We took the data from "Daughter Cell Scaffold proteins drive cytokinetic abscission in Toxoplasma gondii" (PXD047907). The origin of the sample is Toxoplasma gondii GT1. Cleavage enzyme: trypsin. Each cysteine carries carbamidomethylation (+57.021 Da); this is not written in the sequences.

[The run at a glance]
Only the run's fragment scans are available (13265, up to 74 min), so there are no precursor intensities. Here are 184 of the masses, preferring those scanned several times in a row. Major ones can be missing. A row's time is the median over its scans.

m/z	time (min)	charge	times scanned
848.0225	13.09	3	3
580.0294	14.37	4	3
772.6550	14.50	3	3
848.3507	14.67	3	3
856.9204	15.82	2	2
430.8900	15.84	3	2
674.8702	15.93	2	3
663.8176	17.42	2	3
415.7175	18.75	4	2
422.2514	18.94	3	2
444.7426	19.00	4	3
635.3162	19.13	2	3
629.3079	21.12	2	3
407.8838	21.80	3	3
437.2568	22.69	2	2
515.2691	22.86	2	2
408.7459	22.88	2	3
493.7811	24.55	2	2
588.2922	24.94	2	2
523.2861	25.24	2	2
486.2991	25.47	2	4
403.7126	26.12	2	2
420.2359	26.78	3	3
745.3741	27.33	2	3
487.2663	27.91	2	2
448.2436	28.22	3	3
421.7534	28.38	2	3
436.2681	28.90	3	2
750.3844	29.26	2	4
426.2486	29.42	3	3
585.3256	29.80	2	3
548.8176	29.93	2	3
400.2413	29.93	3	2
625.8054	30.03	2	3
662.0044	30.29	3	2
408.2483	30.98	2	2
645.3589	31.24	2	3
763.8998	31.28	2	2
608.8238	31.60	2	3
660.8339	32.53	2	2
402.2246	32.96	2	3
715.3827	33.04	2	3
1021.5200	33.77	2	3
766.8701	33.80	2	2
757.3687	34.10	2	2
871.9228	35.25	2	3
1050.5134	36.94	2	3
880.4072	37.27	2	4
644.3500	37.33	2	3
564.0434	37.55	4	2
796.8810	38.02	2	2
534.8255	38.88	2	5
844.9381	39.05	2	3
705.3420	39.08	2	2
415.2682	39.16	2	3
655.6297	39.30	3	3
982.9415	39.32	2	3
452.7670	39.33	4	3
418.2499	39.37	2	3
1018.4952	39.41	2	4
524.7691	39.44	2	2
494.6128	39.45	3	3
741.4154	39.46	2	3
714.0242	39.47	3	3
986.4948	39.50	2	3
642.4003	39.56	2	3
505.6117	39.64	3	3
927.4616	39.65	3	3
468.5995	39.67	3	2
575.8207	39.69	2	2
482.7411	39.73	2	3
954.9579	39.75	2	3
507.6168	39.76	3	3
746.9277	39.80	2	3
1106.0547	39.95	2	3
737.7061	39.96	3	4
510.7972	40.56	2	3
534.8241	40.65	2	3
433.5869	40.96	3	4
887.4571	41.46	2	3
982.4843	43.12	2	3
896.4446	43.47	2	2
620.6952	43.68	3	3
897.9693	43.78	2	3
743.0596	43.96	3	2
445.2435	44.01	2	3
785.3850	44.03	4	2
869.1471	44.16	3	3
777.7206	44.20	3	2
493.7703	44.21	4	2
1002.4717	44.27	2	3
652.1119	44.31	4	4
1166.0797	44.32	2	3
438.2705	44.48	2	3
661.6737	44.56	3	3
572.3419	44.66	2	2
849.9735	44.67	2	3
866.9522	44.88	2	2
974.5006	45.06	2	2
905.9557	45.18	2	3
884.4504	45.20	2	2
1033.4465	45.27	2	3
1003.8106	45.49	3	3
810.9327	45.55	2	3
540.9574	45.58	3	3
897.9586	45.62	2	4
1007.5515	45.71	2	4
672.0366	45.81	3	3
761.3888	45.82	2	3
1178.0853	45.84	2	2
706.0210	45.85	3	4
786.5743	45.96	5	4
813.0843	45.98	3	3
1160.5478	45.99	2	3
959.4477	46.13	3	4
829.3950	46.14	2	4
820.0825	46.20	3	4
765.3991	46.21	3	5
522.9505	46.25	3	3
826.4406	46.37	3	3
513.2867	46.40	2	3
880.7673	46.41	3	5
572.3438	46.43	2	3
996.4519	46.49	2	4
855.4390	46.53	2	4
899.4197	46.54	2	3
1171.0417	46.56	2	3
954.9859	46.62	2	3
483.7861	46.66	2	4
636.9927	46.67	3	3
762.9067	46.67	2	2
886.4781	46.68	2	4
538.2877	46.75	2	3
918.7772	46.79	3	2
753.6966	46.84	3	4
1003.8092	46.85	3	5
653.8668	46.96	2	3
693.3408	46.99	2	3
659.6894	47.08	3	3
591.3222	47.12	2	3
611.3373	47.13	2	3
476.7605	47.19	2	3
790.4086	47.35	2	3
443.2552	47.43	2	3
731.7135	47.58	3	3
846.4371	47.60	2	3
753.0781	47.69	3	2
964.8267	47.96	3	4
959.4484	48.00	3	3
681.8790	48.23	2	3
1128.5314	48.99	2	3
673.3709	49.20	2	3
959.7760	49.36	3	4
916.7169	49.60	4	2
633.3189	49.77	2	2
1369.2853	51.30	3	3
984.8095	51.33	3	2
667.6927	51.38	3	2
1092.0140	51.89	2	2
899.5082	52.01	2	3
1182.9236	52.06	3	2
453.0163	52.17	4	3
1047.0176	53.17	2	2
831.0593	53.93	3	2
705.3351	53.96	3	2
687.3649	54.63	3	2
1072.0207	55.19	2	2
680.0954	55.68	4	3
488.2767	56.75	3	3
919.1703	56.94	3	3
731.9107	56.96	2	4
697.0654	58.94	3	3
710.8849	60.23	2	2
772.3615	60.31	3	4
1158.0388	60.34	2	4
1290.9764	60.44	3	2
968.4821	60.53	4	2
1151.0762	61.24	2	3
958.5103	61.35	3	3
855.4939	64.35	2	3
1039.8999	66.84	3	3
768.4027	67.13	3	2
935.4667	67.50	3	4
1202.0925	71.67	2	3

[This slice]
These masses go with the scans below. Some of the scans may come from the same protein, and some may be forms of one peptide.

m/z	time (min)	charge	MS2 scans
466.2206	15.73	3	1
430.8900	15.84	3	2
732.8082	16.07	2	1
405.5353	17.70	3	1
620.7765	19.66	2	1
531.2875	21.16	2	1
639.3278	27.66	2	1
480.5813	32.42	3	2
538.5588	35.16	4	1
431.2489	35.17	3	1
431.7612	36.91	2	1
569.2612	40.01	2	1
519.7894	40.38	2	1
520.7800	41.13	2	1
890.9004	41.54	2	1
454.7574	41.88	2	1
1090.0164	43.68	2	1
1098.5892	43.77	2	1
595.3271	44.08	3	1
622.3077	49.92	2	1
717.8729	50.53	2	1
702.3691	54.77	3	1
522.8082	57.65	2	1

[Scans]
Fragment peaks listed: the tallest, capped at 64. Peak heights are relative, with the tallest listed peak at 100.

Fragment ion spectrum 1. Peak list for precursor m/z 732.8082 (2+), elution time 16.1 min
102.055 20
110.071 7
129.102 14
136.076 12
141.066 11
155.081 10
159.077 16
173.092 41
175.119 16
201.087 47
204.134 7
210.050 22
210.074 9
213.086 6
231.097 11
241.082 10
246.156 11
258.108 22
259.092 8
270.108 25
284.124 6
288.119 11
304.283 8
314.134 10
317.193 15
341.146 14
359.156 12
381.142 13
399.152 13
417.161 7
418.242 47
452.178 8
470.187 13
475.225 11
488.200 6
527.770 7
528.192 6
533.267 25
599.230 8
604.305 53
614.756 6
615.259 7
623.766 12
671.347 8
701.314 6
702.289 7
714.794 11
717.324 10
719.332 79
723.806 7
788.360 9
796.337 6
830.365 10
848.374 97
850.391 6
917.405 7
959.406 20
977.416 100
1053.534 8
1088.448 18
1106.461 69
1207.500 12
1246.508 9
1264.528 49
Likeliest peptide: AEGTEEEDADTAAR
Posterior probability: 99%
From: Transmembrane protein (TGGT1_237015, S7UR36)
What each peak is:
977.416 → y(9)
848.374 → y(8)
719.332 → y(7)
1106.461 → y(10)
604.305 → y(6)
1264.528 → y(12)
418.242 → y(4)
201.087 → b(2)
173.092 → a(2)
533.267 → y(5)
270.108 → internal-EGT-18
258.108 → b(3)
102.055 → Imm-E
959.406 → y(9)-18
1088.448 → y(10)-18
159.077 → internal-GT
175.119 → y(1)
317.193 → y(3)
341.146 → b(4)-18
470.187 → b(5)-18
359.156 → b(4)
1207.500 → y(11)
623.766 → y(12)-18^2
231.097 → internal-TE
141.066 → internal-GT-18
246.156 → y(2)
288.119 → internal-EGT
830.365 → y(8)-18
241.082 → internal-EE-18
1246.508 → y(12)-18
259.092 → internal-EE
599.230 → b(6)-18
723.806 → p-18^2
417.161 → internal-EGTE
213.086 → internal-TE-18
488.200 → b(5)

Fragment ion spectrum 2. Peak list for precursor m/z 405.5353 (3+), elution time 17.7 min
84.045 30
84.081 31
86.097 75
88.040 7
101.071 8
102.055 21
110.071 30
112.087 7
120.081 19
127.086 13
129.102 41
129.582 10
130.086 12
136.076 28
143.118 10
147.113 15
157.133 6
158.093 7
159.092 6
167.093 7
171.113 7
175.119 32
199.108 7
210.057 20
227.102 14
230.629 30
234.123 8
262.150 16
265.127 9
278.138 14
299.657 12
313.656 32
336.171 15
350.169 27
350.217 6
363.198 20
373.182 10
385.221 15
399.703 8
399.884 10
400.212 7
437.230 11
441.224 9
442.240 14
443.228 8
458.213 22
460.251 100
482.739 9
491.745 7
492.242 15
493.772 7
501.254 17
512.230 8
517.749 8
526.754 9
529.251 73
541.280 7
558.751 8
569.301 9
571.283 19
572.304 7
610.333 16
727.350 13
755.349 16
Likeliest peptide: WRDAPEPTSR
Posterior probability: 99%
From: Transmembrane protein (TGGT1_237015, S7UR36)
What each peak is:
460.251 → y(4)
529.251 → b(4)
313.656 → b(5)^2
175.119 → y(1)
84.045 → Imm-E-18
230.629 → y(4)^2
458.213 → b(3)
102.055 → Imm-E
363.198 → y(3)
571.283 → y(5)-18
501.254 → a(4)
262.150 → y(2)
755.349 → b(6)
442.240 → y(4)-18
727.350 → a(6)
265.127 → b(4)^2
512.230 → b(4)-17
443.228 → y(4)-17
158.093 → y(1)-17
88.040 → Imm-D
112.087 → Imm-R-17
159.092 → Imm-W

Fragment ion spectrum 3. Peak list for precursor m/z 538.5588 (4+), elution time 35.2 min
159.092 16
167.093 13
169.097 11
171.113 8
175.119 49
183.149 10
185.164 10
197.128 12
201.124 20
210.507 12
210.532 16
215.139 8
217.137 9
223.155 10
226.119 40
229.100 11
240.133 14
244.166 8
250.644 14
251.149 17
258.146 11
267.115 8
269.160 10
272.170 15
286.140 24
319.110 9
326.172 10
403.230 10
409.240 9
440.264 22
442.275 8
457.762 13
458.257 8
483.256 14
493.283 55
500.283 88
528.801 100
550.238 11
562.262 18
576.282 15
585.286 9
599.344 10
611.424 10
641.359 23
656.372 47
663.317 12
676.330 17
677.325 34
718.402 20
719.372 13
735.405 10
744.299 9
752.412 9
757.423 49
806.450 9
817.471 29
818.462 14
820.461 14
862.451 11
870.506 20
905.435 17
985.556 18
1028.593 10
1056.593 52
Likeliest peptide: HLVRPDVPAAPQLTGVPLDR
Posterior probability: 99%
From: 2-oxoglutarate dehydrogenase, mitochondrial (TGGT1_244200, S7UEM2)
What each peak is:
528.801 → b(10)^2
500.283 → y(4)
493.283 → b(9)^2
1056.593 → b(10)
175.119 → y(1)
757.423 → y(7)
656.372 → y(6)
226.119 → internal-PQ
817.471 → b(7)
641.359 → b(12)^2
870.506 → y(8)
718.402 → b(6)
985.556 → b(9)
251.149 → b(2)
250.644 → y(4)^2
240.133 → internal-PAA
483.256 → y(4)-17
457.762 → b(8)^2
197.128 → internal-VP
258.146 → internal-TGV
169.097 → internal-PA
223.155 → a(2)
326.172 → internal-PLD
599.344 → y(5)
403.230 → y(3)
409.240 → b(7)^2
215.139 → internal-LT

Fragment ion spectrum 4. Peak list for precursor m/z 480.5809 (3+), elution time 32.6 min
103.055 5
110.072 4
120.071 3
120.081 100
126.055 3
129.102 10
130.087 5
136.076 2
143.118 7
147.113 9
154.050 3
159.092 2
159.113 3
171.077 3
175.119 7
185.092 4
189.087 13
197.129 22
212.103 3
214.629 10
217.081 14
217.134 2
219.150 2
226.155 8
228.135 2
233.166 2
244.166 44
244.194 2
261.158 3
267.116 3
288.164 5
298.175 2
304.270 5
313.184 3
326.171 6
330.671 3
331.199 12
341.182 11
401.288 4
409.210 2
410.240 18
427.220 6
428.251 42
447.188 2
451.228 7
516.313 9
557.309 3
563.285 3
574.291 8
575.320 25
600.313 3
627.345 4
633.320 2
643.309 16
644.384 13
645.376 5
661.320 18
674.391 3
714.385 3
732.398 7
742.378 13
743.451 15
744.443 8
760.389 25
Likeliest peptide: none found

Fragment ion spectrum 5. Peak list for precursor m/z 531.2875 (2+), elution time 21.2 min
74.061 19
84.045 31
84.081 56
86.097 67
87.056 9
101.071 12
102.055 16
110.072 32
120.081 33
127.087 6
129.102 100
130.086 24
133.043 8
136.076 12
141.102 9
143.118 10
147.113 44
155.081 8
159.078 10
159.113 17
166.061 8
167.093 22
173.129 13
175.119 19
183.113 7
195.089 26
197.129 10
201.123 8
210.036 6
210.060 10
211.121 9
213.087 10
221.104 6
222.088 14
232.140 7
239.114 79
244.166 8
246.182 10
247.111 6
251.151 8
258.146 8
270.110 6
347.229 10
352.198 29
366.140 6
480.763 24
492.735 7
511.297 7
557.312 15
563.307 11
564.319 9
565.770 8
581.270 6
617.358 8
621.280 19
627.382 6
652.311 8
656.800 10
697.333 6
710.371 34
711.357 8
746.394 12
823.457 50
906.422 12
Likeliest peptide: THLFSETVK
Posterior probability: 99%
From: Uncharacterized protein (TGGT1_249970, S7V0B0)
What each peak is:
129.102 → y(1)-18
239.114 → b(2)
86.097 → Imm-L/I
84.081 → Imm-K-17
823.457 → y(7)
147.113 → y(1)
710.371 → y(6)
120.081 → Imm-F
110.072 → Imm-H
84.045 → Imm-E-18
352.198 → b(3)
130.086 → y(1)-17
480.763 → y(8)^2
74.061 → a(1)
102.055 → Imm-E
173.129 → internal-TV-28
563.307 → y(5)
347.229 → y(3)
246.182 → y(2)
211.121 → a(2)
251.151 → internal-HL
201.123 → internal-TV
183.113 → internal-TV-18
221.104 → b(2)-18
697.333 → b(6)-18

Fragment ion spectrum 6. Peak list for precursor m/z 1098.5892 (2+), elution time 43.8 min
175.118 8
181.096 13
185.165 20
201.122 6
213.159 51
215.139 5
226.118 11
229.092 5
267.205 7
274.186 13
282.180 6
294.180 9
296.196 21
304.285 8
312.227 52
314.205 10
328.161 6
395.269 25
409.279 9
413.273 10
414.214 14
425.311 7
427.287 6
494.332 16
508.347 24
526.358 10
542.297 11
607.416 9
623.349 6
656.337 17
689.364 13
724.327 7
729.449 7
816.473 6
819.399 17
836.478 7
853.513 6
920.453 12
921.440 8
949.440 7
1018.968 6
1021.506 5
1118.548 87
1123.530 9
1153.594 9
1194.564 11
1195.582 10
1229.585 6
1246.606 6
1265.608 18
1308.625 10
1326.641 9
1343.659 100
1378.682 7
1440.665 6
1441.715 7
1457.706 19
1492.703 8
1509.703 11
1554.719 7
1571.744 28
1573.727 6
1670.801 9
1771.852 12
Likeliest peptide: VLVITVNNPQPTTYNFTFK
Posterior probability: 99%
From: Uncharacterized protein (TGGT1_249970, S7V0B0)
What each peak is:
1343.659 → y(11)
1118.548 → y(9)
312.227 → b(3)
213.159 → b(2)
1571.744 → y(13)
508.347 → b(5)-18
296.196 → internal-VIT-18
185.165 → a(2)
1457.706 → y(12)
656.337 → y(5)
819.399 → y(6)
1771.852 → y(15)
920.453 → y(7)
542.297 → y(4)
226.118 → internal-PQ
413.273 → internal-VITV
314.205 → internal-VIT
526.358 → b(5)
294.180 → y(2)
607.416 → b(6)-18
1670.801 → y(14)
1326.641 → y(11)-17
724.327 → internal-PTTYNF
425.311 → b(4)
836.478 → b(8)-17
1554.719 → y(13)-17
1246.606 → y(10)
427.287 → internal-LVIT
853.513 → b(8)
201.122 → internal-TV
1229.585 → y(10)-17
328.161 → internal-VNN
1440.665 → y(12)-17
1021.506 → y(8)
229.092 → internal-NN
215.139 → internal-IT

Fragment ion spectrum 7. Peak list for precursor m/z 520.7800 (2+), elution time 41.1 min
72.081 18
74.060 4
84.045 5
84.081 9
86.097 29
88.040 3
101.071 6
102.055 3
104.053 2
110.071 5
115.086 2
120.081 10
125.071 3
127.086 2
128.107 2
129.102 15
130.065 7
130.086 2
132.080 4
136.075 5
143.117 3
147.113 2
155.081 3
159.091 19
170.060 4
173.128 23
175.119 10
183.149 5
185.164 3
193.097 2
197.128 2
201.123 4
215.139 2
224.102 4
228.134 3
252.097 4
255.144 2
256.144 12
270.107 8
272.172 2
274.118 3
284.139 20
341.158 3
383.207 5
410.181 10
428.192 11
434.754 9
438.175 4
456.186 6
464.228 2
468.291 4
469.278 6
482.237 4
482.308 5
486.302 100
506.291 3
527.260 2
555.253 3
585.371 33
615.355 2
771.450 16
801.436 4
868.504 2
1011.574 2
Likeliest peptide: DGPWVPTLR
Posterior probability: 99%
From: Cell cycle regulator protein (TGGT1_221490, A0A125YSX5)
What each peak is:
486.302 → y(4)
585.371 → y(5)
86.097 → Imm-L/I
284.139 → internal-PW
159.091 → Imm-W
72.081 → Imm-V
771.450 → y(6)
256.144 → internal-PW-28
428.192 → a(4)
175.119 → y(1)
434.754 → y(7)^2
270.107 → b(3)
456.186 → b(4)
469.278 → y(4)-17
383.207 → internal-PWV
438.175 → b(4)-18
252.097 → b(3)-18
468.291 → y(4)-18
74.060 → Imm-T
555.253 → b(5)
341.158 → internal-GPW
88.040 → a(1)
155.081 → internal-GP
197.128 → internal-VP
127.086 → internal-GP-28
527.260 → a(5)
868.504 → y(7)
215.139 → internal-TL

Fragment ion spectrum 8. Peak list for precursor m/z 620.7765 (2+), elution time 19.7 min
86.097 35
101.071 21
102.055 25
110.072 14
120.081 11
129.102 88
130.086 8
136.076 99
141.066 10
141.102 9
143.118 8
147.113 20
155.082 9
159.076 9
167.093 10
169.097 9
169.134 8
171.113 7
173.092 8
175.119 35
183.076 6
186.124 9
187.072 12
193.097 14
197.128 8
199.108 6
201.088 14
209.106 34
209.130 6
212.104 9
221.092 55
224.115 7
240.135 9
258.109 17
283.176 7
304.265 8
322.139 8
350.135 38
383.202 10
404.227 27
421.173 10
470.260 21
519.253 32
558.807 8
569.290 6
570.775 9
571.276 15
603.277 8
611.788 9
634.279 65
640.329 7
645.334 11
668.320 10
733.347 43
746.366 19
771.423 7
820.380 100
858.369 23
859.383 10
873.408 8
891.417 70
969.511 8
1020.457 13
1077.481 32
Likeliest peptide: YGEASVDDTQR
Posterior probability: 99%
From: Transmembrane protein (TGGT1_226380, S7W5P1)
What each peak is:
820.380 → y(7)
136.076 → Imm-Y
891.417 → y(8)
634.279 → y(5)
221.092 → b(2)
733.347 → y(6)
350.135 → b(3)
175.119 → y(1)
519.253 → y(4)
1077.481 → y(10)
404.227 → y(3)
102.055 → Imm-E
101.071 → Imm-Q
258.109 → internal-GEA
193.097 → a(2)
201.088 → internal-EA
1020.457 → y(9)
187.072 → internal-GE
421.173 → b(4)
141.066 → internal-AS-18
159.076 → internal-AS
873.408 → y(8)-18
173.092 → internal-EA-28
322.139 → a(3)
183.076 → internal-EA-18

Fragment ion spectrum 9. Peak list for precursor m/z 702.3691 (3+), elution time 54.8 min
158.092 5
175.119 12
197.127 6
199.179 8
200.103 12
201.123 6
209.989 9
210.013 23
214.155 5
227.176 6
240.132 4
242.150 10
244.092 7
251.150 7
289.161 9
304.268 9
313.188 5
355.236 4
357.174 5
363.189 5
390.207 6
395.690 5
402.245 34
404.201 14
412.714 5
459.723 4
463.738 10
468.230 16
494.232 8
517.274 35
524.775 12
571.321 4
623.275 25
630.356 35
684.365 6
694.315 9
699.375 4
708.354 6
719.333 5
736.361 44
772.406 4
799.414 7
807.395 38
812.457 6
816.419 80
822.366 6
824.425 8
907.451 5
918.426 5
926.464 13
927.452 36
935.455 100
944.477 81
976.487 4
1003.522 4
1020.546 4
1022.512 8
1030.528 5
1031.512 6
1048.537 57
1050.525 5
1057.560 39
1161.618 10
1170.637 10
Likeliest peptide: LHDQELAQLLQDALDINR
Posterior probability: 99%
From: 2-oxoglutarate dehydrogenase, mitochondrial (TGGT1_244200, S7UEM2)
What each peak is:
935.455 → b(8)
944.477 → y(8)
816.419 → y(7)
1048.537 → b(9)
736.361 → b(6)
1057.560 → y(9)
807.395 → b(7)
927.452 → y(8)-17
517.274 → y(4)
630.356 → y(5)
402.245 → y(3)
623.275 → b(5)
468.230 → b(8)^2
404.201 → b(7)^2
926.464 → y(8)-18
524.775 → b(9)^2
175.119 → y(1)
200.103 → internal-AQ
1161.618 → b(10)
242.150 → internal-QL
1170.637 → y(10)
463.738 → y(8)-18^2
289.161 → y(2)
199.179 → internal-LL-28
494.232 → b(4)
251.150 → b(2)
244.092 → internal-DQ
1031.512 → b(9)-17
227.176 → internal-LL
684.365 → y(6)-17
719.333 → b(6)-17
313.188 → internal-LAQ
158.092 → y(1)-17
1030.528 → b(9)-18
357.174 → internal-LQD
918.426 → b(8)-17
395.690 → b(7)-17^2
214.155 → internal-QL-28
459.723 → b(8)-17^2
1020.546 → a(9)

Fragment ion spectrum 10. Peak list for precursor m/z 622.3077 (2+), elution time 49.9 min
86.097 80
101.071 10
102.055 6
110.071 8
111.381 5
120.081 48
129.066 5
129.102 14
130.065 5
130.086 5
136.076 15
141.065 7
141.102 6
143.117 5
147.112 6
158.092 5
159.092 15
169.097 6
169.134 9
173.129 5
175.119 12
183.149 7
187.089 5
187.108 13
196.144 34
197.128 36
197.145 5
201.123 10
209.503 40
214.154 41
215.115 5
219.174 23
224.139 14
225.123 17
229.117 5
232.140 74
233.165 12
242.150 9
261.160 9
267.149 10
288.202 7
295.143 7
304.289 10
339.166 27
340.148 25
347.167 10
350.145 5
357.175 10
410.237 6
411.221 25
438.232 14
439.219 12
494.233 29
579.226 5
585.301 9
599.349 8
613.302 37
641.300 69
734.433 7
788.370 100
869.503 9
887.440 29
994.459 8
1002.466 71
Likeliest peptide: QLDVFFFDGR
Posterior probability: 99%
From: RNA recognition motif-containing protein (TGGT1_215230, S7VYN7)
What each peak is:
788.370 → y(6)
86.097 → Imm-L/I
232.140 → y(2)
1002.466 → y(8)
641.300 → y(5)
120.081 → Imm-F
214.154 → a(2)
613.302 → p-18^2
887.440 → y(7)
494.233 → y(4)
339.166 → b(3)-18
340.148 → b(3)-17
225.123 → b(2)-17
438.232 → b(4)-18
224.139 → b(2)-18
439.219 → b(4)-17
175.119 → y(1)
201.123 → internal-LD-28
357.175 → b(3)
347.167 → y(3)
267.149 → internal-FF-28
101.071 → a(1)
242.150 → b(2)
585.301 → b(5)-18
994.459 → b(8)-18
295.143 → internal-FF
229.117 → internal-LD
158.092 → y(1)-17
215.115 → y(2)-17

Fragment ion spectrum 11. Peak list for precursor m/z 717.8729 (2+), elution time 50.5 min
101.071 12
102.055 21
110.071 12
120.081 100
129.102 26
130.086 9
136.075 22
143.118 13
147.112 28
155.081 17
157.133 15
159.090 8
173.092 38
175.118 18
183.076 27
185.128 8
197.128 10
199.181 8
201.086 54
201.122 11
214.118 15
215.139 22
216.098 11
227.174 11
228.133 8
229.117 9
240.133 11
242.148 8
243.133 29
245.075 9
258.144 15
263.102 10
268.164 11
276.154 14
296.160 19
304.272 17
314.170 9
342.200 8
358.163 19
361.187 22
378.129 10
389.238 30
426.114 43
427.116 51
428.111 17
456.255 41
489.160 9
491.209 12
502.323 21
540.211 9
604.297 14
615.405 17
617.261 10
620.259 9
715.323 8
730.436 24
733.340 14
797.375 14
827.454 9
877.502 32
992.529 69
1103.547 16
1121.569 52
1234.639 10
Likeliest peptide: EALEDFDLLLEK
Posterior probability: 99%
From: Transmembrane protein (TGGT1_226380, S7W5P1)
What each peak is:
120.081 → Imm-F
992.529 → y(8)
201.086 → b(2)
1121.569 → y(9)
173.092 → a(2)
877.502 → y(7)
389.238 → y(3)
243.133 → internal-LE
147.112 → y(1)
183.076 → b(2)-18
129.102 → y(1)-18
730.436 → y(6)
215.139 → internal-LE-28
502.323 → y(4)
102.055 → a(1)
296.160 → b(3)-18
615.405 → y(5)
258.144 → y(2)-18
157.133 → internal-AL-28
276.154 → y(2)
491.209 → internal-DFDL
201.122 → internal-DL-28
227.174 → internal-LL
378.129 → internal-DFD
263.102 → internal-DF
130.086 → y(1)-17
314.170 → b(3)
245.075 → internal-ED
229.117 → internal-DL
342.200 → internal-DLL
199.181 → internal-LL-28
185.128 → internal-AL

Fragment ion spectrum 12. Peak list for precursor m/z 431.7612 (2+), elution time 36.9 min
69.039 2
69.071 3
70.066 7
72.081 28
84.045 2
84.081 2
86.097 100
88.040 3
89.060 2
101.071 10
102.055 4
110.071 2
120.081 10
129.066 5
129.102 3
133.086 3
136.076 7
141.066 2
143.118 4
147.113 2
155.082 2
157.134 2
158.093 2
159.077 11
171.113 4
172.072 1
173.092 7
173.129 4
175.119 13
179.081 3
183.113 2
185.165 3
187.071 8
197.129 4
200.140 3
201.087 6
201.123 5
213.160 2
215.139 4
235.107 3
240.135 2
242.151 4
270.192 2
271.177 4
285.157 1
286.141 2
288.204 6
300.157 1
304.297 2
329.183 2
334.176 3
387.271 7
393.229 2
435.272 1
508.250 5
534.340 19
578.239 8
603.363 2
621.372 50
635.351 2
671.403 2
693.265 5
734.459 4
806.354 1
Likeliest peptide: GAISFVLR
Posterior probability: 99%
From: Cell cycle regulator protein (TGGT1_221490, A0A125YSX5)
What each peak is:
86.097 → Imm-L/I
621.372 → y(5)
72.081 → Imm-V
534.340 → y(4)
175.119 → y(1)
120.081 → Imm-F
101.071 → a(2)
387.271 → y(3)
288.204 → y(2)
201.123 → internal-IS
129.066 → b(2)
173.129 → internal-IS-28
271.177 → y(2)-17
734.459 → y(6)
242.151 → b(3)
235.107 → internal-SF
334.176 → internal-SFV
185.165 → internal-VL-28
329.183 → b(4)
158.093 → y(1)-17
183.113 → internal-IS-18
603.363 → y(5)-18
213.160 → internal-VL
270.192 → y(2)-18

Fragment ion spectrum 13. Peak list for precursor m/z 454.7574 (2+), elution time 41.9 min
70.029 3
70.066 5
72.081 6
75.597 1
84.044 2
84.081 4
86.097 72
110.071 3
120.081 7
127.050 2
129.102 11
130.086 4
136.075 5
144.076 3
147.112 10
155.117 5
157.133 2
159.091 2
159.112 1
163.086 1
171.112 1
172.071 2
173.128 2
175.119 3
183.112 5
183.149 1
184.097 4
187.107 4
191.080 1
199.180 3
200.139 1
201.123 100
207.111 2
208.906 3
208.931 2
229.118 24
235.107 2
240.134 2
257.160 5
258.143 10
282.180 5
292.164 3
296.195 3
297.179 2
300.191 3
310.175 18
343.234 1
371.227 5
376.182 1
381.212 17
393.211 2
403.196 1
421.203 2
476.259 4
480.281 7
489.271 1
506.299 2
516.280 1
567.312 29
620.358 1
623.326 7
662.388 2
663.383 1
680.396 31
Likeliest peptide: no reliable match

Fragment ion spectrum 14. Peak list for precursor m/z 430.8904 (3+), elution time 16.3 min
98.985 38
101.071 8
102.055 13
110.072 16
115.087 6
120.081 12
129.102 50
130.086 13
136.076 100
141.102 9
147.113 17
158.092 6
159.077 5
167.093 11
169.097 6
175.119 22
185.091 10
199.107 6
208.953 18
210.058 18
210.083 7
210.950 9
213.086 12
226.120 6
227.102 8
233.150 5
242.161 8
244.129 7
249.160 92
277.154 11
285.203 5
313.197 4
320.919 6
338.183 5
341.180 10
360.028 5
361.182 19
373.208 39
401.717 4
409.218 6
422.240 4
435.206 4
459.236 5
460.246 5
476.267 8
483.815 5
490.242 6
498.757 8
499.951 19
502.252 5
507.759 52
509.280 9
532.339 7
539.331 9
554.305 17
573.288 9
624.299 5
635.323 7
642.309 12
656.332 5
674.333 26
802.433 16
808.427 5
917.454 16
Likeliest peptide: YIPDKTAEPEK
Posterior probability: 99%
From: 2-oxoglutarate dehydrogenase, mitochondrial (TGGT1_244200, S7UEM2)
What each peak is:
136.076 → Imm-Y
249.160 → a(2)
507.759 → y(9)^2
129.102 → y(1)-18
373.208 → y(3)
674.333 → y(6)
147.113 → y(1)
917.454 → y(8)
802.433 → y(7)
102.055 → Imm-E
130.086 → y(1)-17
213.086 → internal-PD
642.309 → internal-PDKTAE
277.154 → b(2)
185.091 → internal-PD-28
341.180 → internal-PDK
573.288 → y(5)
227.102 → internal-EP
498.757 → y(9)-18^2
244.129 → internal-DK
199.107 → internal-EP-28
502.252 → y(4)
656.332 → y(6)-18
459.236 → y(8)^2
401.717 → y(7)^2

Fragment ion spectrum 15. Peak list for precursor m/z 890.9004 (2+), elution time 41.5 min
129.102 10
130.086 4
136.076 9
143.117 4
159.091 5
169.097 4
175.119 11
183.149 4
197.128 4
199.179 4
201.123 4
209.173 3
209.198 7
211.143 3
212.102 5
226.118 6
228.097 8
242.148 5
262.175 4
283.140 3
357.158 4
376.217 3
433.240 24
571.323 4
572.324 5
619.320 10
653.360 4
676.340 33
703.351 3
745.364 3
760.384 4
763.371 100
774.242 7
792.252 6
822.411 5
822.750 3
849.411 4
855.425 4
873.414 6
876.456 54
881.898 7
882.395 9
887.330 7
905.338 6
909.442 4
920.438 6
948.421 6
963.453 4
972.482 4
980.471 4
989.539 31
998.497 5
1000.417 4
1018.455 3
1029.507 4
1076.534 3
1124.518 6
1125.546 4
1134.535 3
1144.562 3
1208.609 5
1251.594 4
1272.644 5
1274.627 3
Likeliest peptide: not identified

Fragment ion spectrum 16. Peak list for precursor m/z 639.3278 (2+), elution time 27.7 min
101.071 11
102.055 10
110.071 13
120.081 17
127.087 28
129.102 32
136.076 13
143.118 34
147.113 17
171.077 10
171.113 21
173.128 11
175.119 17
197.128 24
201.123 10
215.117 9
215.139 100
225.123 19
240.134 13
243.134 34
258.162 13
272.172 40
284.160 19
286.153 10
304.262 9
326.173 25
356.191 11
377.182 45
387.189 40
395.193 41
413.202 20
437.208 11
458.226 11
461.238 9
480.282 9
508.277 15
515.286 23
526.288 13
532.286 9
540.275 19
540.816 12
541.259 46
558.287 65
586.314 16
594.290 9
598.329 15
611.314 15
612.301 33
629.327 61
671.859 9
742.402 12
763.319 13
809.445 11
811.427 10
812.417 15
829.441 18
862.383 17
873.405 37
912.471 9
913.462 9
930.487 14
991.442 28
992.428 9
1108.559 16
Likeliest peptide: unknown

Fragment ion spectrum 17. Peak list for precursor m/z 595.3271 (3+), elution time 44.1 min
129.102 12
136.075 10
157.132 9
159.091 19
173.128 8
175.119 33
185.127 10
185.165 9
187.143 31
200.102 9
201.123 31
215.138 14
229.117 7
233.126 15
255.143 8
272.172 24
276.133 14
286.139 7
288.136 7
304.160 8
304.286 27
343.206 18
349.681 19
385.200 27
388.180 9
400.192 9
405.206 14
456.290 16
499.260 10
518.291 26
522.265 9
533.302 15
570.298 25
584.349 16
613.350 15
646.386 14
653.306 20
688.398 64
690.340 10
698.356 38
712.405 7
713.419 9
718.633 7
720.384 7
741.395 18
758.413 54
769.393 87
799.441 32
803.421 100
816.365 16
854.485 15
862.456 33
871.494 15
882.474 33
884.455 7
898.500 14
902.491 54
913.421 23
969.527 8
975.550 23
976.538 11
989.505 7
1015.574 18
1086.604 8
Likeliest peptide: GRADVAQALVDGLLTER
Posterior probability: 99%
From: Transmembrane protein (TGGT1_226380, S7W5P1)
What each peak is:
803.421 → y(7)
769.393 → b(8)
688.398 → y(6)
902.491 → y(8)
698.356 → b(7)
882.474 → b(9)
175.119 → y(1)
187.143 → internal-LT-28
385.200 → b(8)^2
518.291 → y(4)
570.298 → b(6)
349.681 → b(7)^2
741.395 → y(14)-18^2
1015.574 → y(9)
854.485 → a(9)
405.206 → y(3)
215.138 → internal-LT
185.127 → internal-AL
499.260 → b(5)
400.192 → b(4)
157.132 → internal-AL-28
388.180 → y(3)-17
200.102 → internal-AQ
1086.604 → y(10)
304.160 → y(2)
286.139 → internal-ADV

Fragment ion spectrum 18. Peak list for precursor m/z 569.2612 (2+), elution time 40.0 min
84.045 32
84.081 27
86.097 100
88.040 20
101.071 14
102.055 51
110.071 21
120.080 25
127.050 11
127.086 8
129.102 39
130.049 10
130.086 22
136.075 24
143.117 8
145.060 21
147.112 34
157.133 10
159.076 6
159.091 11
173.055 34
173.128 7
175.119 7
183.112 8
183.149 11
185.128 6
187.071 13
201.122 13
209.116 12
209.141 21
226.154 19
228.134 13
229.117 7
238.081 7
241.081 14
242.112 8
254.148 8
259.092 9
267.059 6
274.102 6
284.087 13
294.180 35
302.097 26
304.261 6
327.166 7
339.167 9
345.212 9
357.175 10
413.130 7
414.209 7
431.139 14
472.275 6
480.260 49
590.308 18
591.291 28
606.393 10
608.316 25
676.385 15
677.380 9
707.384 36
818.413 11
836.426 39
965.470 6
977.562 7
Likeliest peptide: DGEEVQWFK
Posterior probability: 99%
From: Uncharacterized protein (TGGT1_249970, S7V0B0)
What each peak is:
102.055 → Imm-E
480.260 → y(3)
129.102 → y(1)-18
836.426 → y(6)
707.384 → y(5)
294.180 → y(2)
173.055 → b(2)
147.112 → y(1)
84.045 → Imm-E-18
591.291 → y(4)-17
84.081 → Imm-K-17
302.097 → b(3)
120.080 → Imm-F
608.316 → y(4)
130.086 → y(1)-17
145.060 → a(2)
88.040 → a(1)
590.308 → y(4)-18
241.081 → internal-EE-18
431.139 → b(4)
101.071 → Imm-Q
228.134 → internal-VQ
201.122 → internal-EV-28
187.071 → internal-GE
284.087 → b(3)-18
818.413 → y(6)-18
159.091 → Imm-W
357.175 → internal-EVQ
259.092 → internal-EE
339.167 → internal-EVQ-18
413.130 → b(4)-18
414.209 → internal-VQW
229.117 → internal-EV
274.102 → a(3)
159.076 → internal-GE-28
965.470 → y(7)

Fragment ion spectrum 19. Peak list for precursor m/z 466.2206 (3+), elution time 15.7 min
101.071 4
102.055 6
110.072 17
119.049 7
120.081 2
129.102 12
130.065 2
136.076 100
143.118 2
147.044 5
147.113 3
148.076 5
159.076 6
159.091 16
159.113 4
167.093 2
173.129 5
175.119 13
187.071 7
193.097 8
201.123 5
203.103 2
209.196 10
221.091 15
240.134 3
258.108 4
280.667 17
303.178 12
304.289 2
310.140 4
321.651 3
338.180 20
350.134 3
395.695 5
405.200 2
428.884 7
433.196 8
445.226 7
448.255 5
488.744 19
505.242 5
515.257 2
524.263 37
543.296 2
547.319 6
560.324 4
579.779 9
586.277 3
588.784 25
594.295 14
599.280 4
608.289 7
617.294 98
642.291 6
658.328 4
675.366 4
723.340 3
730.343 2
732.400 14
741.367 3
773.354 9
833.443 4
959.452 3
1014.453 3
Compared with scan 8, this peptide measures about 156.10 Da heavier. Shared peaks include that scan's b(2), b(3) and y(1). Moved by the same mass: scan 8's y(3) to 560.324 (y(4) here).
Likeliest peptide: YGEASVDDTQRR
Posterior probability: 99%
From: Transmembrane protein (TGGT1_226380, S7W5P1)
What each peak is:
136.076 → Imm-Y
617.294 → y(11)^2
524.263 → y(9)^2
588.784 → y(10)^2
338.180 → y(5)^2
488.744 → y(8)^2
280.667 → y(4)^2
221.091 → b(2)
175.119 → y(1)
773.354 → y(6)-17
579.779 → y(10)-18^2
193.097 → a(2)
445.226 → y(7)^2
608.289 → y(11)-18^2
187.071 → internal-GE
102.055 → Imm-E
159.076 → internal-AS
395.695 → y(6)^2
258.108 → internal-GEA
560.324 → y(4)
658.328 → y(5)-17
101.071 → Imm-Q
350.134 → b(3)
959.452 → y(8)-17
543.296 → y(4)-17
515.257 → y(9)-18^2
Likely also present: VTGQVSVSR/2 at m/z 466.76, with b(2) 201.123, y(4) 448.255, y(5) 547.319, y(7) 732.400, y(8) 833.443

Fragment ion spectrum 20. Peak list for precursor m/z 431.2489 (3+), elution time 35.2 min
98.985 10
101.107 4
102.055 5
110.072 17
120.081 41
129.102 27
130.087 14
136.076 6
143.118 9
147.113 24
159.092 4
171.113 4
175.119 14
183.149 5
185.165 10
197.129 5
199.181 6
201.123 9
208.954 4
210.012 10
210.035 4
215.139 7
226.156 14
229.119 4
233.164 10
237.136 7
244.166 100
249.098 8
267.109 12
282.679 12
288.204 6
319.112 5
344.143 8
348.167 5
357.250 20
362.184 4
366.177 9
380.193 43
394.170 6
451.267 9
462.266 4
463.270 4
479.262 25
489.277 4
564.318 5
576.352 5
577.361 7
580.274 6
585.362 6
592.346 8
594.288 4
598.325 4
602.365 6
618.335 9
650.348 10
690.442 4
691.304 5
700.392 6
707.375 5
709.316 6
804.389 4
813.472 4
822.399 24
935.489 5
Likeliest peptide: LEHVIDDIIPK
Posterior probability: 99%
From: Cell cycle regulator protein (TGGT1_221490, A0A125YSX5)
What each peak is:
244.166 → y(2)
380.193 → b(3)
129.102 → y(1)-18
479.262 → b(4)
147.113 → y(1)
822.399 → b(7)
357.250 → y(3)
110.072 → Imm-H
226.156 → y(2)-18
130.087 → y(1)-17
267.109 → internal-EH
201.123 → internal-ID-28
451.267 → a(4)
366.177 → internal-EHV
344.143 → internal-IDD
249.098 → internal-EH-18
592.346 → b(5)
237.136 → internal-HV
215.139 → a(2)
700.392 → y(6)
585.362 → y(5)
102.055 → Imm-E
935.489 → b(8)
348.167 → internal-EHV-18
707.375 → b(6)
229.119 → internal-ID
804.389 → b(7)-18
101.107 → Imm-K
362.184 → b(3)-18
813.472 → y(7)

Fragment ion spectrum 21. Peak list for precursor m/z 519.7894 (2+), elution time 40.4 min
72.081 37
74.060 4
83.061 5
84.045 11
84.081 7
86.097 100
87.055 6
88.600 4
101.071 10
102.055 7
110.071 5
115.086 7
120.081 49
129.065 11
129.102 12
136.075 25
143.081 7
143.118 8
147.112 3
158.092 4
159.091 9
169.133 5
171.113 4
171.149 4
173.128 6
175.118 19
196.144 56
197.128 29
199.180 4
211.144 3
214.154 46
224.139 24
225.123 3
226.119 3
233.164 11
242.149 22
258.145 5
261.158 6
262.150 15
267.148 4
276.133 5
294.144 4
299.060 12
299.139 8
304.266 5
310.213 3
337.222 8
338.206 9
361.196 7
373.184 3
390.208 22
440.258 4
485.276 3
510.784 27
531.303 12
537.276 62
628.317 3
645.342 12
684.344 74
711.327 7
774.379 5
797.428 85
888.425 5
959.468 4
Likeliest peptide: QILFFQSR
Posterior probability: 99%
From: Cell cycle regulator protein (TGGT1_221490, A0A125YSX5)
What each peak is:
86.097 → Imm-L/I
797.428 → y(6)
684.344 → y(5)
537.276 → y(4)
120.081 → Imm-F
214.154 → a(2)
510.784 → p-18^2
224.139 → b(2)-18
390.208 → y(3)
242.149 → b(2)
175.118 → y(1)
262.150 → y(2)
84.045 → Imm-Q-17
233.164 → internal-LF-28
101.071 → a(1)
338.206 → b(3)-17
337.222 → b(3)-18
261.158 → internal-LF
276.133 → internal-FQ
158.092 → y(1)-17
225.123 → b(2)-17
485.276 → b(4)-17
373.184 → y(3)-17

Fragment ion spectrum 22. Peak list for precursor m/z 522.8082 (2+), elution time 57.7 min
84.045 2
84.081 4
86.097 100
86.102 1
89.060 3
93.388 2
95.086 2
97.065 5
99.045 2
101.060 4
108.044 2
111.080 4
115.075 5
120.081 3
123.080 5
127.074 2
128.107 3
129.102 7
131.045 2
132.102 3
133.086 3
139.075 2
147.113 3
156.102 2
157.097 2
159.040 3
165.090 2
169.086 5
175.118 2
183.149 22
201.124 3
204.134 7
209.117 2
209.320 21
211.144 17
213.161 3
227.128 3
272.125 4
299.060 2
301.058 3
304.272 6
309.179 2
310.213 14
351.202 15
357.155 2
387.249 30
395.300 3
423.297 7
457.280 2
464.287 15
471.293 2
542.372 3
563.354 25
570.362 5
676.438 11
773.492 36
Likeliest peptide: unidentified

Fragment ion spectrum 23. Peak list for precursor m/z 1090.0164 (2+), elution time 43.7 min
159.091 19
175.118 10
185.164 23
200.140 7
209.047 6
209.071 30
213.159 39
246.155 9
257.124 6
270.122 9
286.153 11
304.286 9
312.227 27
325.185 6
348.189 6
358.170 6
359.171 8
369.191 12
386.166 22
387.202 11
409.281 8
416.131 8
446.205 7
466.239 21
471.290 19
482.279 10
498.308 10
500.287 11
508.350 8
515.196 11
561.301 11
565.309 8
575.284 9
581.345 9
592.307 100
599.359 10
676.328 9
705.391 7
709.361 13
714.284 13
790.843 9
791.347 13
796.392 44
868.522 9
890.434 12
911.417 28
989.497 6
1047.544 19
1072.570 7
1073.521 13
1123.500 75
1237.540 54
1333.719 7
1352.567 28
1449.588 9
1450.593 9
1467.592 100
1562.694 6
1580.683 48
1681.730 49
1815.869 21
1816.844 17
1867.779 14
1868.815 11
Likeliest peptide: unassigned

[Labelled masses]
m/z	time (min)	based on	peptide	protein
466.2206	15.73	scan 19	YGEASVDDTQRR	Transmembrane protein (S7W5P1)
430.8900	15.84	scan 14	YIPDKTAEPEK	2-oxoglutarate dehydrogenase, mitochondrial (S7UEM2)
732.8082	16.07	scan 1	AEGTEEEDADTAAR	Transmembrane protein (S7UR36)
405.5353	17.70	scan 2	WRDAPEPTSR	Transmembrane protein (S7UR36)
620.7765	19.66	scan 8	YGEASVDDTQR	Transmembrane protein (S7W5P1)
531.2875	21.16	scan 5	THLFSETVK	Uncharacterized protein (S7V0B0)
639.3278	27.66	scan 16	unknown	-
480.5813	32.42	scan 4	unknown	-
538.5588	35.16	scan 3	HLVRPDVPAAPQLTGVPLDR	2-oxoglutarate dehydrogenase, mitochondrial (S7UEM2)
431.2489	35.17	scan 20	LEHVIDDIIPK	Cell cycle regulator protein (A0A125YSX5)
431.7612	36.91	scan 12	GAISFVLR	Cell cycle regulator protein (A0A125YSX5)
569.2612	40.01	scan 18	DGEEVQWFK	Uncharacterized protein (S7V0B0)
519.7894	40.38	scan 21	QILFFQSR	Cell cycle regulator protein (A0A125YSX5)
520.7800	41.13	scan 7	DGPWVPTLR	Cell cycle regulator protein (A0A125YSX5)
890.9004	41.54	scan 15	unknown	-
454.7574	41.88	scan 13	unknown	-
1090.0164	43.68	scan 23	unknown	-
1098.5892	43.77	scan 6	VLVITVNNPQPTTYNFTFK	Uncharacterized protein (S7V0B0)
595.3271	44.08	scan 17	GRADVAQALVDGLLTER	Transmembrane protein (S7W5P1)
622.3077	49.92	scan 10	QLDVFFFDGR	RNA recognition motif-containing protein (S7VYN7)
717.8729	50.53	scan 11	EALEDFDLLLEK	Transmembrane protein (S7W5P1)
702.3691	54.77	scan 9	LHDQELAQLLQDALDINR	2-oxoglutarate dehydrogenase, mitochondrial (S7UEM2)
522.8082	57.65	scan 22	unknown	-

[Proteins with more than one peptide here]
- Scans 1 and 2: 2 peptides of Transmembrane protein (TGGT1_237015, S7UR36). These scans cover residues 175-198 of its 264 residues.
- Scans 3, 9 and 14: 3 peptides of 2-oxoglutarate dehydrogenase, mitochondrial (TGGT1_244200, S7UEM2). These scans cover residues 662-681, 956-966 and 1083-1100 of its 1116 residues.
- Scans 5, 6 and 18: 3 peptides of Uncharacterized protein (TGGT1_249970, S7V0B0). These scans cover residues 133-141, 147-155 and 189-207 of its 229 residues.
- Scans 7, 12, 20 and 21: 4 peptides of Cell cycle regulator protein (TGGT1_221490, A0A125YSX5). These scans cover residues 35-45, 66-82 and 99-106 of its 180 residues.
- Scans 8, 11, 17 and 19: 4 peptides of Transmembrane protein (TGGT1_226380, S7W5P1). These scans cover residues 81-92, 158-174 and 205-216 of its 378 residues.